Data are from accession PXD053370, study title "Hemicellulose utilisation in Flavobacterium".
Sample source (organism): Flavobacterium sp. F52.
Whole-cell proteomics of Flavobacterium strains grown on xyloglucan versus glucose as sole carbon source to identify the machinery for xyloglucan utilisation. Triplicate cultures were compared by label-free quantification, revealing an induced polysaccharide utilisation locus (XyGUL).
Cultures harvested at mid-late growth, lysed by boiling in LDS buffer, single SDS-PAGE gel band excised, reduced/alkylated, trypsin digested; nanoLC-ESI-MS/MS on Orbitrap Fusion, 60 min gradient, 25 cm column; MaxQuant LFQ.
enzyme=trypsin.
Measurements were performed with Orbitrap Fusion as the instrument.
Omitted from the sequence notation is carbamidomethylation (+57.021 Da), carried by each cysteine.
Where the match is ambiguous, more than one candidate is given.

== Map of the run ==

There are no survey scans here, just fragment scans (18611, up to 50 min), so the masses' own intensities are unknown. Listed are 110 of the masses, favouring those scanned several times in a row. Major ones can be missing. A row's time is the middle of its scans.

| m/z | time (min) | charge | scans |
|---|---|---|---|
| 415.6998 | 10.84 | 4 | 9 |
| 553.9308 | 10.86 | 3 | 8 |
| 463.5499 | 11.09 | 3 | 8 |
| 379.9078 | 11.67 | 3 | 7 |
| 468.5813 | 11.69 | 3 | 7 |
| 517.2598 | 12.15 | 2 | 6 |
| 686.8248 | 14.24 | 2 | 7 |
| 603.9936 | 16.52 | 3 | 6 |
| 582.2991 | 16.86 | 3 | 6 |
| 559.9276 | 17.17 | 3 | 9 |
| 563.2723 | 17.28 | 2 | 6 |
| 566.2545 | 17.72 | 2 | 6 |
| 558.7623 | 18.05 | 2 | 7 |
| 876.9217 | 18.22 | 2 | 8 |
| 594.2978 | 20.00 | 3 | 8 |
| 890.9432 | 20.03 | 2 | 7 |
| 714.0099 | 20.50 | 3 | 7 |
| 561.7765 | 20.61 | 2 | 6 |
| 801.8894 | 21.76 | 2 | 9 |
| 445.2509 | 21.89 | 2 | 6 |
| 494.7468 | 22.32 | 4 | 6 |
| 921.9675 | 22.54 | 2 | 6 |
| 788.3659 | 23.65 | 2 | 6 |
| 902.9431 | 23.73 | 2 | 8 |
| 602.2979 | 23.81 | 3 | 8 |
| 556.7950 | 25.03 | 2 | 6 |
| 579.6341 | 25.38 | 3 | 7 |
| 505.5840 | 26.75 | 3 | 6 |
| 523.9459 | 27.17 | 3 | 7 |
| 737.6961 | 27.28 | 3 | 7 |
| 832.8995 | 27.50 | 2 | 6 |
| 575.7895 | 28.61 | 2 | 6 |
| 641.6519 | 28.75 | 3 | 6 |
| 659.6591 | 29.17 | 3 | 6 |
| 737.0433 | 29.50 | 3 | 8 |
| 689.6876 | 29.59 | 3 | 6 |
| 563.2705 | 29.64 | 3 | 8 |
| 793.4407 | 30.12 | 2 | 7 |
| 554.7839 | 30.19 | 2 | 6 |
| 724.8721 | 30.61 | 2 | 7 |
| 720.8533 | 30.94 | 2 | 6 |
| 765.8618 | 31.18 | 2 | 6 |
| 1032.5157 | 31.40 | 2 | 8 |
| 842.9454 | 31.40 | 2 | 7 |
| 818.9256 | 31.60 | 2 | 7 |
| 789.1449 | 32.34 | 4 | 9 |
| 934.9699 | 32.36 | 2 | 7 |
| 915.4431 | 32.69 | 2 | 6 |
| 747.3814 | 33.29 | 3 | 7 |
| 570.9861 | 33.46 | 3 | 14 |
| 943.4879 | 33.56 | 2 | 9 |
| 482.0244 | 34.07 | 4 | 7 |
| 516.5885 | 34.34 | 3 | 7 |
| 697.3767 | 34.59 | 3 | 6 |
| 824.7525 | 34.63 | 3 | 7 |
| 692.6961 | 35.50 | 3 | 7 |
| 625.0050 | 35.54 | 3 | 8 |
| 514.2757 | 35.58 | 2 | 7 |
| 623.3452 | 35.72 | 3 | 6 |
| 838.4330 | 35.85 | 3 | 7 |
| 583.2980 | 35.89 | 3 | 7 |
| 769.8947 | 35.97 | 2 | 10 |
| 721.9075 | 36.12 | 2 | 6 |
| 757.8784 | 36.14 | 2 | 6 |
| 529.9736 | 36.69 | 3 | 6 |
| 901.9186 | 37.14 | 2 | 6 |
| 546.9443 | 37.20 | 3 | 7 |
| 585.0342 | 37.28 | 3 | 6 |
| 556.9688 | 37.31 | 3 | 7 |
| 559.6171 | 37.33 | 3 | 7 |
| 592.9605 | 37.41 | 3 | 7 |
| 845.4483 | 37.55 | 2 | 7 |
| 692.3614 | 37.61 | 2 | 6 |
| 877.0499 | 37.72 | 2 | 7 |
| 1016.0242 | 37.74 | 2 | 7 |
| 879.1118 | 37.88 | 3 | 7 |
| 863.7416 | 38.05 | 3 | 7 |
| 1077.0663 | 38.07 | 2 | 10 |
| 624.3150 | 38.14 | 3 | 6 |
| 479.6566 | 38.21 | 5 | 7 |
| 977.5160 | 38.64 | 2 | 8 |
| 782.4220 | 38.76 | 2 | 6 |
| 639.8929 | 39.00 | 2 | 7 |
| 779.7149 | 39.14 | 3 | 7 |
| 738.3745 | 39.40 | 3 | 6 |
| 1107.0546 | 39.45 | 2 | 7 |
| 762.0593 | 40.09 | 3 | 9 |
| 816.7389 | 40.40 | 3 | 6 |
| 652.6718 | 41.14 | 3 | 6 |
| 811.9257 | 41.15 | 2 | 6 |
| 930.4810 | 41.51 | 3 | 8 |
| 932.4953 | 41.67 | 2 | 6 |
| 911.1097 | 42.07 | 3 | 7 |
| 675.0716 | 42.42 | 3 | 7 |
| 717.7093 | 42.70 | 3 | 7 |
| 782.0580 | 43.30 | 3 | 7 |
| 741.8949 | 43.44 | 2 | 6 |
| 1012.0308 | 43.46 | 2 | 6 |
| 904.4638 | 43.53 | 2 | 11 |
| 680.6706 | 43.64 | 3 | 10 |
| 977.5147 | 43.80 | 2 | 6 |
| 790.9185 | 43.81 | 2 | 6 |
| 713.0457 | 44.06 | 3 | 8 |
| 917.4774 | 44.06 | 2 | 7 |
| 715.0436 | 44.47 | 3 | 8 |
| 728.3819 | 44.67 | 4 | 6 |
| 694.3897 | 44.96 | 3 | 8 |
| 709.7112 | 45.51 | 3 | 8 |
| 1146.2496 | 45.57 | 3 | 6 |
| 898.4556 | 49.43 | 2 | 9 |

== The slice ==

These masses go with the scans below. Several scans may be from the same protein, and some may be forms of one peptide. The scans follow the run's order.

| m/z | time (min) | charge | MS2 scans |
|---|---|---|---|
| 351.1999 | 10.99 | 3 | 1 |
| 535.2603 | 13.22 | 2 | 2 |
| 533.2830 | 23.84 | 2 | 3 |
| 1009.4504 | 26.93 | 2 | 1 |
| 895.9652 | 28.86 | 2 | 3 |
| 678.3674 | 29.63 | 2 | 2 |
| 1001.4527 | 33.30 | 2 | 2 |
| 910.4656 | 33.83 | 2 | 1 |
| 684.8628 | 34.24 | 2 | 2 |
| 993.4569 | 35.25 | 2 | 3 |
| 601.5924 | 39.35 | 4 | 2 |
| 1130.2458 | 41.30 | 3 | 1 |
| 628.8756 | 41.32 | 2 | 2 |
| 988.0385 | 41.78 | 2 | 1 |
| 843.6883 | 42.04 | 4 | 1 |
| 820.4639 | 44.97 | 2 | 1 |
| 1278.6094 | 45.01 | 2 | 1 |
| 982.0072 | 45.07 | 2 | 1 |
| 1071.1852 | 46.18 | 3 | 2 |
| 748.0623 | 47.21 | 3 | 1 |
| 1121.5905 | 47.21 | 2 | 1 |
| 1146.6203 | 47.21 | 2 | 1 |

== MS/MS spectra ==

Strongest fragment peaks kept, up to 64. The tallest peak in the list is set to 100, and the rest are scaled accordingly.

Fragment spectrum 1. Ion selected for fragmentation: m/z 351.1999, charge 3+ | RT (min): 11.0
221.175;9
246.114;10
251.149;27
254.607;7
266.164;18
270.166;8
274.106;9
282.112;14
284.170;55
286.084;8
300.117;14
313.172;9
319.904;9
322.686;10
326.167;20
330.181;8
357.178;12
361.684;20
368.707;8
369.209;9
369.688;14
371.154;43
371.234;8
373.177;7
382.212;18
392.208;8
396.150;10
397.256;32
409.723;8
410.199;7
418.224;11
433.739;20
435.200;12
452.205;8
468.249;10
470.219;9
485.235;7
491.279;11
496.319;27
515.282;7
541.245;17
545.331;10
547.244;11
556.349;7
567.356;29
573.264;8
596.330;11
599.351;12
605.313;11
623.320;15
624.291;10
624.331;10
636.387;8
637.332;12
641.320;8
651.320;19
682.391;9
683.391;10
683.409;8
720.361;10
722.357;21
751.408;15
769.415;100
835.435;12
Annotation:
  284.170 y2
  397.256 y3
  496.319 y4
  567.356 y5
  682.391 y6
  769.415 y7
  433.739 y8++
  485.235 b5
  637.332 b7-H2O
  751.408 b8-NH3
  300.117 int PSD
  371.154 int PSDA
  470.219 int PSDAV
Proposed peptides: {"GKPSDAVLHK": "99%"}

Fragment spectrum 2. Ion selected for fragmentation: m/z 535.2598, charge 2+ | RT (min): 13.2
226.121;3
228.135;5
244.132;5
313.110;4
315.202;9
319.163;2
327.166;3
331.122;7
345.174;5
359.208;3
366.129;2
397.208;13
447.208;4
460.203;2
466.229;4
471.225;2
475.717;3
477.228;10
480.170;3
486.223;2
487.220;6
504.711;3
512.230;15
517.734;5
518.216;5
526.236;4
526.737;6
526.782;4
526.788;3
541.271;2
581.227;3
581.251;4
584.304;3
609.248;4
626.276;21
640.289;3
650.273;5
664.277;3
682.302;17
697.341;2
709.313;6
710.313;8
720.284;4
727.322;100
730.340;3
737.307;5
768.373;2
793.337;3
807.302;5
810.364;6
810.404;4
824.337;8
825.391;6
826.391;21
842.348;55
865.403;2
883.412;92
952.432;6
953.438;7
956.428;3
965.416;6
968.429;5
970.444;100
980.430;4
Annotation:
  397.208 y3
  512.230 y4
  626.276 y5
  727.322 y6
  826.391 y7
  883.412 y8
  970.444 y9
  609.248 y5-NH3
  709.313 y6-H2O
  865.403 y8-H2O
  952.432 y9-H2O
  226.121 b3-H2O
  313.110 int TND-H2O
  331.122 int TND
  345.174 int SGVT
  366.129 int DYS
  480.170 int NDYS
Proposed peptides: {"VSGVTNDYSK": "99%"}

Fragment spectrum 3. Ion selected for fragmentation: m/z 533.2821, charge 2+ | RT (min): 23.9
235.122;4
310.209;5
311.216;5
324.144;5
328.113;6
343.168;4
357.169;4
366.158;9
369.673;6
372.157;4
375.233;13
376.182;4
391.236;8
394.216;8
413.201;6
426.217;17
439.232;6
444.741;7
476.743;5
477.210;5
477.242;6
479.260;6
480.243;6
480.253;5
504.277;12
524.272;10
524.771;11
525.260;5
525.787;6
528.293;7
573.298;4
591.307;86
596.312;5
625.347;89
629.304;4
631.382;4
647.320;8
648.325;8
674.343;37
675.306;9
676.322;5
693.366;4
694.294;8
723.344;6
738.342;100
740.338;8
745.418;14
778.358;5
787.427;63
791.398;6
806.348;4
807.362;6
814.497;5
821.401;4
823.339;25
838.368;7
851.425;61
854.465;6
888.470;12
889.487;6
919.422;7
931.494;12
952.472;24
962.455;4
Annotation:
  375.233 y3
  504.277 y4
  591.307 y5
  738.342 y6
  369.673 y6++
  851.425 y7
  426.217 y7++
  952.472 y8
  476.743 y8++
  778.358 b7
  573.298 y5-H2O
  674.343 y6-CH4SO
  787.427 y7-CH4SO
  394.216 y7-CH4SO++
  888.470 y8-CH4SO
  444.741 y8-CH4SO++
  310.209 b3-H2O
  524.272 p-H2O++
  524.771 p-NH3++
  477.242 y8++ iso1
Proposed peptides: {"LTLM(+15.99)SESLR": "99%"}

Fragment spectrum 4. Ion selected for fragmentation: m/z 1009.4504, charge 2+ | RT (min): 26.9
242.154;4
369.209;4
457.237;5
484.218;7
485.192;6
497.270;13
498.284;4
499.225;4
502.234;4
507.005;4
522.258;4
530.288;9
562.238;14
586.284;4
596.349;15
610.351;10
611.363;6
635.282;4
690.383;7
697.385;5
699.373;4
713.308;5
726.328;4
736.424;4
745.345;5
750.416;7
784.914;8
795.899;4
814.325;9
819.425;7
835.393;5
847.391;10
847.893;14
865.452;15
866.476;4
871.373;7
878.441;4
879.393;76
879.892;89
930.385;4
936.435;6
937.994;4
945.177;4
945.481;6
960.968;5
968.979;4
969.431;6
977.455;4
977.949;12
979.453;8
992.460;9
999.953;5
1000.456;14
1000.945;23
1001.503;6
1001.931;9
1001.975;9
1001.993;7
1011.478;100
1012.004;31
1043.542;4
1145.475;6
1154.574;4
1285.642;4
Annotation:
  879.393 y15++
  562.238 b5
  847.391 y15-CH4SO++
  977.455 p-CH4SO++
  1000.456 p-H2O++
  1000.945 p-NH3++
  847.893 y15-CH4SO++ iso1
  879.892 y15++ iso1
Proposed peptides: {"M(+15.99)LPGM(+15.99)TVINTCDYNQTK": "60%", "other": "40%"}

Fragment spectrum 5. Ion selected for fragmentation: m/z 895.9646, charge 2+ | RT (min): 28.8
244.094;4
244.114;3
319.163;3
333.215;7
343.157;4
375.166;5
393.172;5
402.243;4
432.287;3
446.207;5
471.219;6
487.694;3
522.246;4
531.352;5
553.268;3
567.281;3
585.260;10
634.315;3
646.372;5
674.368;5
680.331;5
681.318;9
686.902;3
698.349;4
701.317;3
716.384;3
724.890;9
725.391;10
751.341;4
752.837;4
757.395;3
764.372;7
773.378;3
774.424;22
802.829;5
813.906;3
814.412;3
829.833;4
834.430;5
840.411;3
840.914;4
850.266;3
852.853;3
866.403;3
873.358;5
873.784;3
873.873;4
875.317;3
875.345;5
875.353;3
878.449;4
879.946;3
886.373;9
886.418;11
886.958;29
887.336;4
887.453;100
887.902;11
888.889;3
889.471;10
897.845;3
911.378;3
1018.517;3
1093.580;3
Annotation: none
Proposed peptides: not identified

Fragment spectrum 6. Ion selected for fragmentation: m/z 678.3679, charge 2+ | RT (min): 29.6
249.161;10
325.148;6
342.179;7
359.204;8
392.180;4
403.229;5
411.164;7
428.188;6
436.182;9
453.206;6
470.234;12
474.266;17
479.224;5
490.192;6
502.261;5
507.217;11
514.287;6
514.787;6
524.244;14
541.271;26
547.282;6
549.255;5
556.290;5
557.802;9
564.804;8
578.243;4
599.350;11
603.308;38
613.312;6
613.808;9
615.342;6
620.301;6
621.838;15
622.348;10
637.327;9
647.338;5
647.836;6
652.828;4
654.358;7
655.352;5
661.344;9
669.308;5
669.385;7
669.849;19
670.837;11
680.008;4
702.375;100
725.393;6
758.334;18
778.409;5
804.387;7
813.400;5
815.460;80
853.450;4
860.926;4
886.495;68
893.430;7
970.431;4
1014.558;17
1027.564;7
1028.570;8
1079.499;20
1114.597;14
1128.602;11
Annotation:
  403.229 y3
  474.266 y4
  603.308 y5
  702.375 y6
  815.460 y7
  886.495 y8
  1014.558 y9
  1128.602 y10
  564.804 y10++
  342.179 b3
  470.234 b4
  541.271 b5
  654.358 b6
  556.290 y10-NH3++
  613.312 y11-NH3++
  325.148 b3-NH3
  453.206 b4-NH3
  524.244 b5-NH3
  637.327 b6-NH3
  669.849 p-NH3++
  428.188 int NNQA
Proposed peptides: {"LNNQAIVEAVER": "99%"}

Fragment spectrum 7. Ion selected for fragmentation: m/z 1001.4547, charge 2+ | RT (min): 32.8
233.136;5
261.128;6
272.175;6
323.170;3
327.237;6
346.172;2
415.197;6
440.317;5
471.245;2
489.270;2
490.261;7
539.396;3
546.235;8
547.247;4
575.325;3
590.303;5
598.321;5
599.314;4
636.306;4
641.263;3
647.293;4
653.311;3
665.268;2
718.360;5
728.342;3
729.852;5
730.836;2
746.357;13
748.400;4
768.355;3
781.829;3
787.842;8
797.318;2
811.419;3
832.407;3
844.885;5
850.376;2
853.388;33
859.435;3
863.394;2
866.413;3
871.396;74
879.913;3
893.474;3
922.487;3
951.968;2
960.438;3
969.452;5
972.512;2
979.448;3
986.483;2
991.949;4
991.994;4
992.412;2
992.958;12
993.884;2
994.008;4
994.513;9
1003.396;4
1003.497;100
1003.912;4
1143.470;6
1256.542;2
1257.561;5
Annotation:
  490.261 y4
  768.355 y6
  1143.470 y9
  1256.542 y10
  871.396 y15++
  261.128 b2
  415.197 b4
  546.235 b5
  647.293 b6
  746.357 b7
  859.435 b8
  636.306 y5-NH3
  728.342 b7-H2O
  233.136 a2
  718.360 a7
  969.452 p-CH4SO++
  992.958 p-NH3++
Proposed peptides: {"M(+15.99)LPGMTVINTCDYNQTK": "99%"}

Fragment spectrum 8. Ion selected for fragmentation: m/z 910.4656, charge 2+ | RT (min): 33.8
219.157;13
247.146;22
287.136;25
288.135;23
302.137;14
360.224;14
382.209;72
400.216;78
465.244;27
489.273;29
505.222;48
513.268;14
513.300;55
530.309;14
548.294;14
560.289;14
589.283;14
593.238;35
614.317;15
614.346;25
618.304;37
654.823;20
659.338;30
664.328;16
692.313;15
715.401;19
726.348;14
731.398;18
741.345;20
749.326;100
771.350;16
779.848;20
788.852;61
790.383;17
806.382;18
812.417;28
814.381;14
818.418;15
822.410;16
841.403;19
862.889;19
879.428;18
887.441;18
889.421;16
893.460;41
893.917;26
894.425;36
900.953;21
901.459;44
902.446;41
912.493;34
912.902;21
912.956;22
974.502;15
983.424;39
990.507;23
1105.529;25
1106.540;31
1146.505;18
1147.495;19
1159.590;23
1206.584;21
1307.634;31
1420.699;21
Annotation:
  505.222 y5
  618.304 y6
  731.398 y7
  990.507 y10
  1105.529 y11
  1206.584 y12
  1307.634 y13
  1420.699 y14
  287.136 b3
  400.216 b4
  513.300 b5
  614.346 b6
  715.401 b7
  887.441 b9
  382.209 b4-H2O
  812.417 b8-H2O
  901.459 p-H2O++
  1106.540 y11 iso1
Proposed peptides: {"GQTIITTDGTTLLGADDK": "90%", "GQTLITTDGTTLLGADDK": "5%"}
These differ only by I and L, which have the same mass.

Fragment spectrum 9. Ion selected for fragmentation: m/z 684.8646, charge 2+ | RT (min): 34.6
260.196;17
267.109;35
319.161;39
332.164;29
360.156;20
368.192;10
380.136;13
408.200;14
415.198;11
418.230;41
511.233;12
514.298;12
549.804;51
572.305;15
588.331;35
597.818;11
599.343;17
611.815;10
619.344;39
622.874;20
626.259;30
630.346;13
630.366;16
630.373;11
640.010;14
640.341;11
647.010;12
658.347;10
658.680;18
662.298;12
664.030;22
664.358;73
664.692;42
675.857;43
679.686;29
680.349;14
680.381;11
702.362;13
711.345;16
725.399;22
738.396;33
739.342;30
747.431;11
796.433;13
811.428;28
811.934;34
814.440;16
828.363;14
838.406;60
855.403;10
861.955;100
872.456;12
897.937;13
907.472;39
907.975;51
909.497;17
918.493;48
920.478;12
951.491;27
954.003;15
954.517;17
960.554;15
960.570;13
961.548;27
Annotation:
  319.161 y3
  418.230 y4
  630.373 y6
  267.109 b2
  511.233 b4
  626.259 b5
  739.342 b6
  838.406 b7
  951.491 b8
  611.815 b11++
  380.136 b3-H2O
  711.345 a6
  675.857 p-H2O++
  360.156 int MLD
Proposed peptides: {"HEMLDIVIVDGK": "98%"}

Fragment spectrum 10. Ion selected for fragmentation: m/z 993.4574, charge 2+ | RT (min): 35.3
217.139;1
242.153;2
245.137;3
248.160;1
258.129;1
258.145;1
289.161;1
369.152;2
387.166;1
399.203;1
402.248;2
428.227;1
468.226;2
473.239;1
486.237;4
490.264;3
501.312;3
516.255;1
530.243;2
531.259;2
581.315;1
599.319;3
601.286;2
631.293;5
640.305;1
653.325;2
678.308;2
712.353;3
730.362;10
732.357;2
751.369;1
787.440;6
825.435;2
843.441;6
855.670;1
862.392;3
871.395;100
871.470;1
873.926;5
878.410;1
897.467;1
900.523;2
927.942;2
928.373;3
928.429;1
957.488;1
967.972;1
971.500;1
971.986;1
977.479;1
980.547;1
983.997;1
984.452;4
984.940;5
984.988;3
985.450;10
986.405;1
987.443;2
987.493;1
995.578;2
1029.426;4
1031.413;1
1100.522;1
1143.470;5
Compared with scan 7, the neutral mass is about 15.99 Da lighter. Recurring here: that scan's y4, y9 and y15++. Moved by the same mass: that scan's b2 to 245.137, b4 to 399.203, b5 to 530.243, b6 to 631.293, b7 to 730.362.
Annotation:
  248.160 y2
  490.264 y4
  653.325 y5
  928.373 y7
  1029.426 y8
  1143.470 y9
  678.308 y11++
  871.395 y15++
  927.942 y16++
  245.137 b2
  399.203 b4
  530.243 b5
  631.293 b6
  730.362 b7
  843.441 b8
  957.488 b9
  473.239 y4-NH3
  862.392 y15-H2O++
  712.353 b7-H2O
  825.435 b8-H2O
  217.139 a2
  984.452 p-H2O++
  984.940 p-NH3++
  387.166 int PGMT
  486.237 int PGMTV
  599.319 int PGMTVI
  985.450 p-NH3++ iso1
Proposed peptides: {"MLPGMTVINTCDYNQTK": "99%"}

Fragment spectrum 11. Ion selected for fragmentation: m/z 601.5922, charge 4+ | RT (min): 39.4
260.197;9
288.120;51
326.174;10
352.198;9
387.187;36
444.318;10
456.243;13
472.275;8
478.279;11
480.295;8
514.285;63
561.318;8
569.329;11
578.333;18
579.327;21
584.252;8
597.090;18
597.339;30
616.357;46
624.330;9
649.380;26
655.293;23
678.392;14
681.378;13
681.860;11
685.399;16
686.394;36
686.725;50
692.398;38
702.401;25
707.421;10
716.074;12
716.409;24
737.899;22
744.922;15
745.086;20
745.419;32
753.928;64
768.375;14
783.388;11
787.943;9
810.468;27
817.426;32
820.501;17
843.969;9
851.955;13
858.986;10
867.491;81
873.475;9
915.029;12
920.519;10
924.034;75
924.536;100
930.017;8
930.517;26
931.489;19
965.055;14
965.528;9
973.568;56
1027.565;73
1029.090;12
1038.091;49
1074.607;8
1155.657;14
Annotation:
  260.197 y2
  444.318 y4
  702.401 y6
  817.426 y7
  930.517 y8
  1027.565 y9
  514.285 y9++
  1155.657 y10
  578.333 y10++
  685.399 y12++
  753.928 y13++
  810.468 y14++
  867.491 y15++
  924.034 y16++
  616.357 y16+++
  973.568 y17++
  649.380 y17+++
  1038.091 y18++
  692.398 y18+++
  716.074 y19+++
  745.086 y20+++
  569.329 y10-H2O++
  744.922 y13-H2O++
  745.419 y13-NH3++
  858.986 y15-NH3++
  915.029 y16-H2O++
  965.055 y17-NH3++
  1029.090 y18-H2O++
  597.090 p-H2O++++
  597.339 p-NH3++++
  288.120 int SAE
  352.198 int IHT
  387.187 int SAEV
  456.243 int EVIN
  478.279 int INIH
  480.295 int HTIK
  584.252 int PLDEE
  655.293 int PLDEEA
  716.409 y19+++ iso1
  924.536 y16++ iso1
Proposed peptides: {"GISAEVINIHTIKPLDEEAILK": "99%"}

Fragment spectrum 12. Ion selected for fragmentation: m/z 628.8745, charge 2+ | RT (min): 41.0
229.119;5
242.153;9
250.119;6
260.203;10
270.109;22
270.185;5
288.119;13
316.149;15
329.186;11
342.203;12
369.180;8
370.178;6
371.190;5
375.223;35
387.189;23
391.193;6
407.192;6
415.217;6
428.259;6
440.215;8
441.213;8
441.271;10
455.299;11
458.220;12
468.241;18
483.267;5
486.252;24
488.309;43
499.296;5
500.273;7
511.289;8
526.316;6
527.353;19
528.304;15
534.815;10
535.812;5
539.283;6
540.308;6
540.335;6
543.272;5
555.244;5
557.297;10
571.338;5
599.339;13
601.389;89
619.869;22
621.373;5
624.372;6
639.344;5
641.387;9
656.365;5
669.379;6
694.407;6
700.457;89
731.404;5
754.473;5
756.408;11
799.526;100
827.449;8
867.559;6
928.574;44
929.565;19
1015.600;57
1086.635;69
Annotation:
  375.223 y3
  488.309 y4
  601.389 y5
  700.457 y6
  799.526 y7
  928.574 y8
  1015.600 y9
  1086.635 y10
  242.153 b3
  329.186 b4
  458.220 b5
  557.297 b6
  656.365 b7
  499.296 y9-H2O++
  534.815 y10-H2O++
  440.215 b5-H2O
  539.283 b6-H2O
  619.869 p-H2O++
  229.119 int EV
  270.109 int ASE-H2O
  288.119 int ASE
  316.149 int SEV
  342.203 int LLD
  387.189 int ASEV
  415.217 int SEVV
  441.271 int EVVL
Proposed peptides: {"GIASEVVLLDIK": "99%"}
Another precursor seems to contribute: LNYLNIPVLAK, 2+, precursor 629.38. Ions: b3 391.193, y5 527.353, b6 731.404, y8 867.559

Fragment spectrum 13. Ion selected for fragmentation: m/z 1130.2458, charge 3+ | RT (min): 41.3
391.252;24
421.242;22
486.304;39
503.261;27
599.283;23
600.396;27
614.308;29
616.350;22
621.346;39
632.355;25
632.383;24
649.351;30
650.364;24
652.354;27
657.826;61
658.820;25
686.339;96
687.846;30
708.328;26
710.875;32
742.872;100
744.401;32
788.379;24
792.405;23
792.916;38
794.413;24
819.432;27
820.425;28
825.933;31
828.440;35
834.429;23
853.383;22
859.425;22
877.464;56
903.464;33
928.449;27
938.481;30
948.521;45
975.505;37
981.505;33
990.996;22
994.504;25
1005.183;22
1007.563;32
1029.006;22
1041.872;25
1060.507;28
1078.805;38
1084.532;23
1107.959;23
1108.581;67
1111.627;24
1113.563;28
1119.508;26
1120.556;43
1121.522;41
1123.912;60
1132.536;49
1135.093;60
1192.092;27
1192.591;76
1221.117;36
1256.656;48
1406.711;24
Annotation:
  486.304 y4
  948.521 y8
  1120.556 y10
  657.826 y12++
  686.339 y13++
  742.872 y14++
  792.405 y15++
  1192.092 y23++
  1041.872 y30+++
  649.351 b6
  877.464 b8
  710.875 y14-CH4SO++
  928.449 y18-NH3++
  792.916 b15-H2O++
  828.440 b16-H2O++
  1108.581 p-CH4SO+++
  1123.912 p-H2O+++
  1192.591 y23++ iso1
Proposed peptides: {"TYLSLALDKPANDISAMVIGGHGDTTM(+15.99)IPLTR at M+1": "60%", "TYLSLALDKPAN(+0.98)DISAMVIGGHGDTTM(+15.99)IPLTR": "25%", "other": "15%"}
The 1 Da shift has two readings: isotope or deamidation.

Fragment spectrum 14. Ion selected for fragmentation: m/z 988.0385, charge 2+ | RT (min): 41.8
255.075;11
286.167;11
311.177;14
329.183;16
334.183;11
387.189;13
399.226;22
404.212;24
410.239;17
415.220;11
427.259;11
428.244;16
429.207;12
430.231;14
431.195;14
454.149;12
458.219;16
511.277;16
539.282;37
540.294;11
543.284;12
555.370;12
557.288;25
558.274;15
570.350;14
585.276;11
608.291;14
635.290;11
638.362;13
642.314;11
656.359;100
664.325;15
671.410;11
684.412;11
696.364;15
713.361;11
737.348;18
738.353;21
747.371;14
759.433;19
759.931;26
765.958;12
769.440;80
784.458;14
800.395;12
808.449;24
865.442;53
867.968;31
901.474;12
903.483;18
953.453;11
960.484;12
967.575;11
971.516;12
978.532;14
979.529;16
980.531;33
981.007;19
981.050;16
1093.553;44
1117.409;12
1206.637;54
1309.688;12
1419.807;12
Against scan 12, the neutral mass is about 718.33 Da heavier. Shared peaks include that scan's b4, b5, b6 and b7. Shifted by that mass: that scan's y3 to 1093.553 (y10 here), y4 to 1206.637 (y11 here).
Annotation:
  404.212 y4
  737.348 y7
  865.442 y8
  978.532 y9
  1093.553 y10
  1206.637 y11
  759.433 y14++
  329.183 b4
  458.219 b5
  557.288 b6
  656.359 b7
  769.440 b8
  387.189 y4-NH3
  311.177 b4-H2O
  539.282 b6-H2O
  638.362 b7-H2O
  430.231 a5
  979.529 p-NH3++
  415.220 int SEVV
  759.931 y14++ iso1
Proposed peptides: {"GIASEVVLLDIKEGFAEGK": "99%"}

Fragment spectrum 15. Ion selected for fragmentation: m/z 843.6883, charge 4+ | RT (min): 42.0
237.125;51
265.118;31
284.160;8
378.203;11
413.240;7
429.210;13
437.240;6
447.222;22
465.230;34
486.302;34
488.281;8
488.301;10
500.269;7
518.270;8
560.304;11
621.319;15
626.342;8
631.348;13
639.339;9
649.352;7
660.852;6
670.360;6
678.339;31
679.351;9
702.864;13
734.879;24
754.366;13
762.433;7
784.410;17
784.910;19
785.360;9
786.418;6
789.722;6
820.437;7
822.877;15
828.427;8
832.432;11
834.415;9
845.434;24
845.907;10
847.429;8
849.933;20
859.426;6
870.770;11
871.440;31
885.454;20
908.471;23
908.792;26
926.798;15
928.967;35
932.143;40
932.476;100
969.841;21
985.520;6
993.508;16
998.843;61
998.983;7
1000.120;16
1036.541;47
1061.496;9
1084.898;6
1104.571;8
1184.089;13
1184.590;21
Annotation:
  486.302 y4
  1104.571 y10
  621.319 y11++
  678.339 y13++
  734.879 y14++
  784.410 y15++
  849.933 y16++
  885.454 y17++
  928.967 y18++
  985.520 y19++
  1184.089 y23++
  789.722 y23+++
  832.432 y24+++
  870.770 y25+++
  908.471 y26+++
  932.143 y27+++
  969.841 y28+++
  998.843 y29+++
  1036.541 y30+++
  265.118 b2
  378.203 b3
  465.230 b4
  649.352 b6
  762.433 b7
  447.222 b4-H2O
  560.304 b5-H2O
  631.348 b6-H2O
  828.427 b16-H2O++
  237.125 a2
  437.240 a4
  413.240 int LALD
  784.910 y15++ iso1
  932.476 y27+++ iso1
  1184.590 y23++ iso1
Proposed peptides: {"TYLSLALDKPANDISAMVIGGHGDTTMIPLTR": "99%"}

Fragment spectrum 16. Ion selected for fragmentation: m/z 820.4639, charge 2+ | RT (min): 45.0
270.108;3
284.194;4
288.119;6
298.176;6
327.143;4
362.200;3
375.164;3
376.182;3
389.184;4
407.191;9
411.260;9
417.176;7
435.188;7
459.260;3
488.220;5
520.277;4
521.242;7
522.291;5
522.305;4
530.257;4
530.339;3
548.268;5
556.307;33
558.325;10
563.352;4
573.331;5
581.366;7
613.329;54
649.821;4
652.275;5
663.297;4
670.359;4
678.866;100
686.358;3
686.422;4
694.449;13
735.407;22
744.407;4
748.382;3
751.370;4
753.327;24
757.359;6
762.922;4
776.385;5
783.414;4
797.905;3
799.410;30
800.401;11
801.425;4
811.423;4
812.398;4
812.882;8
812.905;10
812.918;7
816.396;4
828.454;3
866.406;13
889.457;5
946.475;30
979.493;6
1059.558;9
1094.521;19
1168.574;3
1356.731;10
Annotation:
  362.200 y4
  459.260 y5
  556.307 y6
  613.329 y7
  799.410 y8
  946.475 y9
  1059.558 y10
  1356.731 y13
  678.866 y13++
  735.407 y14++
  284.194 b3
  581.366 b6
  694.449 b7
  670.359 y13-NH3++
  563.352 b6-H2O
  298.176 int IPS
  411.260 int IIPS
  558.325 int PSLIF
  744.407 int PSLIFW
Proposed peptides: {"GIIPSLIFWGPPGTGK": "99%"}
Another precursor seems to contribute: ESAFIDLLTMEMNK, 2+, precursor 821.40. Ions: b3 288.119, b4 435.188, b5 548.268, y5 652.275, b6 663.297, y6 753.327, b7 776.385, y7 866.406, y8 979.493, y9 1094.521

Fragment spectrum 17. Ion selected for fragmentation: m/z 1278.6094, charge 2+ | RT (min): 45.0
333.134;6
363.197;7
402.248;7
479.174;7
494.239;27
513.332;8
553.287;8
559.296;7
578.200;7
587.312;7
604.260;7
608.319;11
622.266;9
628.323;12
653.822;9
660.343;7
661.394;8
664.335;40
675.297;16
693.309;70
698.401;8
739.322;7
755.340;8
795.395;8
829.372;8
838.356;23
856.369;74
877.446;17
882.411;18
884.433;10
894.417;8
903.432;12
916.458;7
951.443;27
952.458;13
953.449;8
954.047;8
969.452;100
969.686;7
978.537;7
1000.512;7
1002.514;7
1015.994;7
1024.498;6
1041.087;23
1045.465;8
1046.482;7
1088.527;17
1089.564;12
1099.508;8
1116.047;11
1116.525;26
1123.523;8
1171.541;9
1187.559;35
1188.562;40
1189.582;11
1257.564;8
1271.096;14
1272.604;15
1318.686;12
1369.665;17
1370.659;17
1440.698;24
Annotation:
  363.197 y3
  494.239 y4
  664.335 y6
  882.411 y8
  1045.465 y9
  1272.604 y11
  1369.665 y12
  1440.698 y13
  1171.541 y20++
  622.266 b5
  693.309 b6
  856.369 b7
  969.452 b8
  1116.525 b9
  1187.559 b10
  604.260 b5-H2O
  675.297 b6-H2O
  838.356 b7-H2O
  951.443 b8-H2O
  1088.527 a9
  479.174 int YEDA
  1188.562 b10 iso1
  1370.659 y12 iso1
Proposed peptides: {"TIYEDAYIFAPNLYAM(+15.99)GLMTSR": "99%"}

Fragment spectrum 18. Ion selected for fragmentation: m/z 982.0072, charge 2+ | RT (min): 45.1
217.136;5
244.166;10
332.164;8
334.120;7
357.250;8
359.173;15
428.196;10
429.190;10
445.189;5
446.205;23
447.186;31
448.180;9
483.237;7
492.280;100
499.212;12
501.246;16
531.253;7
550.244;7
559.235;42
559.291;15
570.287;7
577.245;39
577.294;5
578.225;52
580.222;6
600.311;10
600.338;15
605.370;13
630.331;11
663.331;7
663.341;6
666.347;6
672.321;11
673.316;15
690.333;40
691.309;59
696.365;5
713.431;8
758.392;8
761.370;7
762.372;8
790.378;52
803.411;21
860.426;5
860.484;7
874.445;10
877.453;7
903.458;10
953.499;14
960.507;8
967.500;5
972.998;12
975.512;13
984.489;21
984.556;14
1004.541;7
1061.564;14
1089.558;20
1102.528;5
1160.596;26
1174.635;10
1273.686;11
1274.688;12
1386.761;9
Annotation:
  244.166 y2
  357.250 y3
  600.338 y5
  713.431 y6
  860.484 y7
  975.512 y8
  1089.558 y9
  1160.596 y10
  1273.686 y11
  1386.761 y12
  359.173 b3
  446.205 b4
  577.245 b5
  690.333 b6
  803.411 b7
  874.445 b8
  428.196 b4-H2O
  559.235 b5-H2O
  672.321 b6-H2O
  673.316 b6-NH3
  217.136 a2
  972.998 p-H2O++
  332.164 int SML
  448.180 int ANDF
  1274.688 y11 iso1
Proposed peptides: {"MINSMLLANDFINELPK": "99%"}

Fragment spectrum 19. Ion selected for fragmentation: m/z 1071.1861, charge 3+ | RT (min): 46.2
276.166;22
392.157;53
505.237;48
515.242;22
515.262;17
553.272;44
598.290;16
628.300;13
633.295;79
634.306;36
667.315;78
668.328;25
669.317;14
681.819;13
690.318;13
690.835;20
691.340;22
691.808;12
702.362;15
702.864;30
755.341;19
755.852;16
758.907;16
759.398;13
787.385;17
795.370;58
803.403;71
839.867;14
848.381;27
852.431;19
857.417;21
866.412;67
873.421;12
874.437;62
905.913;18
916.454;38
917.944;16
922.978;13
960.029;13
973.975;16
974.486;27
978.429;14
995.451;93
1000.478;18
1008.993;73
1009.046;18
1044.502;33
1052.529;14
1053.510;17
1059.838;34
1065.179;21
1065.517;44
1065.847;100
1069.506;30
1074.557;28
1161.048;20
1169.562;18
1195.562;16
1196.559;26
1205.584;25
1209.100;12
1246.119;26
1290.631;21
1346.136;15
Annotation:
  276.166 y2
  553.272 y4
  667.315 y5
  795.370 y6
  866.412 y7
  995.451 y8
  1195.562 y10
  598.290 y10++
  690.835 y12++
  755.341 y13++
  848.381 y15++
  1069.506 y19++
  1169.562 y21++
  392.157 b3
  505.237 b4
  633.295 b5
  690.318 b6
  803.403 b7
  874.437 b8
  1074.557 b10
  1290.631 b12
  978.429 y8-NH3
  681.819 y12-H2O++
  839.867 y15-NH3++
  1161.048 y21-NH3++
  1196.559 y22-NH3++
  857.417 b8-NH3
  1065.179 p-H2O+++
  1065.517 p-NH3+++
  691.340 y12++ iso1
  1065.847 p-NH3+++ iso1
Proposed peptides: {"NNYLQGLASLTDLLDAENASLEAQNNYTR": "99%"}

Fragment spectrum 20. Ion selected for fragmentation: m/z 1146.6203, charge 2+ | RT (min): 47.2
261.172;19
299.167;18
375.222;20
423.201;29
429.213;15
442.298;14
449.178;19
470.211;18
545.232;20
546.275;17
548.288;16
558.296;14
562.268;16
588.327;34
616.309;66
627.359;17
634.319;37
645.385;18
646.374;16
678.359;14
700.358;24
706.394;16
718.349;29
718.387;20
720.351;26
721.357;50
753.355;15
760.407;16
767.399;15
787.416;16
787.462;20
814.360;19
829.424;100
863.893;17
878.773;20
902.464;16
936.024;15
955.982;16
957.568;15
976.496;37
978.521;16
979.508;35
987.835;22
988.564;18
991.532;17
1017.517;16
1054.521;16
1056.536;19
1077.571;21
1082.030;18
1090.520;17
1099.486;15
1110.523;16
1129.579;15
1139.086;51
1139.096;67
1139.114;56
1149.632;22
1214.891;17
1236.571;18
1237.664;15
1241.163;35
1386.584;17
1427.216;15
Annotation:
  645.385 y7
  787.462 y9
  957.568 y11
  423.201 b3
  706.394 b6
  760.407 b7-NH3
Proposed peptides: {"FFQIGIAEANMIGIAAGLTIGGK": "60%", "other": "40%"}
Another precursor seems to contribute: GNYNLGVLEQIIFPEIDIDK, 2+, precursor 1145.60. Ions: y3 375.222, b4 449.178, b7 718.349, y7 829.424, y8 976.496

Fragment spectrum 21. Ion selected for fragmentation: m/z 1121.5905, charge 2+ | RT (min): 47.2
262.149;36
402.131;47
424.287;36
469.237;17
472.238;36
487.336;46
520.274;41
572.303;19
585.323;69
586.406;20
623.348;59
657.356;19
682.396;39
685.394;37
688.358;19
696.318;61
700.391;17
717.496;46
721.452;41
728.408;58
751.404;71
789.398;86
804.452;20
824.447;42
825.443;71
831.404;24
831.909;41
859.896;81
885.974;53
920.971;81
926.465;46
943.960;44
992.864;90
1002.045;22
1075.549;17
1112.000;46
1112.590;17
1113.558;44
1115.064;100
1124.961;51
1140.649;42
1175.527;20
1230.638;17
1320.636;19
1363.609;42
Annotation:
  623.348 y5
  751.404 y6
  885.974 y15++
  472.238 b5
  585.323 b6
  824.447 b9-H2O
  1112.590 p-H2O++
Proposed peptides: {"AGITEIVSAMEYLIQHPEIK": "90%"}

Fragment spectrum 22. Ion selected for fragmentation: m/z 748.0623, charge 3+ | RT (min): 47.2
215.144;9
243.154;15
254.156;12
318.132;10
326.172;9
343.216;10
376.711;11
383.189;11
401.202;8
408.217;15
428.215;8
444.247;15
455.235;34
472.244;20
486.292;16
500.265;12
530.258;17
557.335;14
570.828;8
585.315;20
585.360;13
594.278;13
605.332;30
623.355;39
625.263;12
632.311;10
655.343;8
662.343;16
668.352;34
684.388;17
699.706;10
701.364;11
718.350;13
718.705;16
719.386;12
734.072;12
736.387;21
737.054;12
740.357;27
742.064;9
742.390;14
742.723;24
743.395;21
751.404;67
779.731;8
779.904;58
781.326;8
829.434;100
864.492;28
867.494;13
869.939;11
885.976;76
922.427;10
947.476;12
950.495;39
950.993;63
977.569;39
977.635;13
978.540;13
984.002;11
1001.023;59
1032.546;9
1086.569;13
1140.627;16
Same neutral mass as scan 21, at another charge and at about the same time. Shared peaks include scan 21's b5, b6, y5, y6 and y15++.
Annotation:
  486.292 y4
  623.355 y5
  751.404 y6
  864.492 y7
  977.569 y8
  1140.627 y9
  570.828 y9++
  736.387 y12++
  779.904 y13++
  829.434 y14++
  885.976 y15++
  950.495 y16++
  1001.023 y17++
  472.244 b5
  585.315 b6
  684.388 b7
  605.332 y5-H2O
  869.939 b16-H2O++
  444.247 a5
  742.064 p-H2O+++
  742.390 p-NH3+++
  401.202 int GITE
  742.723 p-NH3+++ iso1
  950.993 y16++ iso1
Proposed peptides: {"AGITEIVSAMEYLIQHPEIK": "99%"}

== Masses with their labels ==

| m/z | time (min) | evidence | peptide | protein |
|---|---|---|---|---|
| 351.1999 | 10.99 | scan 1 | GKPSDAVLHK | succinate dehydrogenase (A0A444W0D3) |
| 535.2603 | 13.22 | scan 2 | VSGVTNDYSK | mdh |
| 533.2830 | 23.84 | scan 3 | LTLM(+15.99)SESLR | succinate dehydrogenase (A0A444W0D3) |
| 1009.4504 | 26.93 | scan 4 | M(+15.99)LPGM(+15.99)TVINTCDYNQTK (uncertain) | Transketolase, central region (A0A444VW95), if the peptide is right |
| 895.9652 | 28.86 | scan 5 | unknown | - |
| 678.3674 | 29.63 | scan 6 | LNNQAIVEAVER | Transketolase, central region (A0A444VW95) |
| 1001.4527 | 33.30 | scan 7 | M(+15.99)LPGMTVINTCDYNQTK | Transketolase, central region (A0A444VW95) |
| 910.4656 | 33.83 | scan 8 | GQTIITTDGTTLLGADDK | pepT |
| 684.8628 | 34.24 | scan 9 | HEMLDIVIVDGK | succinate dehydrogenase (A0A444W0D3) |
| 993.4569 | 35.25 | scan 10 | MLPGMTVINTCDYNQTK | Transketolase, central region (A0A444VW95) |
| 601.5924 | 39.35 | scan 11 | GISAEVINIHTIKPLDEEAILK | Transketolase, central region (A0A444VW95) |
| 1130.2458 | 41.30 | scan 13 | TYLSLALDKPANDISAMVIGGHGDTTM(+15.99)IPLTR at M+1 (uncertain) | mdh |
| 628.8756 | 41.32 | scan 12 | GIASEVVLLDIK | mdh |
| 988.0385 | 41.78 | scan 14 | GIASEVVLLDIKEGFAEGK | mdh |
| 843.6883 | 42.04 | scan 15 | TYLSLALDKPANDISAMVIGGHGDTTMIPLTR | mdh |
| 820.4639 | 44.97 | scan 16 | GIIPSLIFWGPPGTGK | a variant or close relative of Replication-associated recombination protein A (A0A246GDQ2) |
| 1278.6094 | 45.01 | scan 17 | TIYEDAYIFAPNLYAM(+15.99)GLMTSR | - |
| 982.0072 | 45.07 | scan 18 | MINSMLLANDFINELPK | pepT |
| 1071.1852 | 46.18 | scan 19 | NNYLQGLASLTDLLDAENASLEAQNNYTR | - |
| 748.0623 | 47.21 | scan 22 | AGITEIVSAMEYLIQHPEIK | pepT |
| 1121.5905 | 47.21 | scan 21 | AGITEIVSAMEYLIQHPEIK | pepT |
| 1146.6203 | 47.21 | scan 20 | FFQIGIAEANMIGIAAGLTIGGK (uncertain) | Transketolase, central region (A0A444VW95), if the peptide is right |

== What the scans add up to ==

- Scans 1, 3 and 9: 3 peptides of succinate dehydrogenase (NU08_1659, A0A444W0D3, Flavobacterium anhuiense). These scans cover residues 189-200, 280-288 and 641-650 of its 666 residues.
- Scans 2, 12, 13, 14 and 15: 4 peptides of Malate dehydrogenase (mdh, A0AAC9GGR4, Flavobacterium anhuiense). These scans cover residues 23-41, 58-67 and 154-185 of its 311 residues.
- Scans 6, 7, 10 and 11: 3 peptides of Transketolase, central region (NU08_3296, A0A444VW95, Flavobacterium anhuiense). These scans cover residues 135-151, 220-241 and 301-312 of its 317 residues. Scans 4 and 20 may belong here too.
- Scans 8, 18, 21 and 22: 3 peptides of Peptidase T (pepT, A0ABY0LKM9, Flavobacterium anhuiense). These scans cover residues 126-163 and 233-249 of its 425 residues.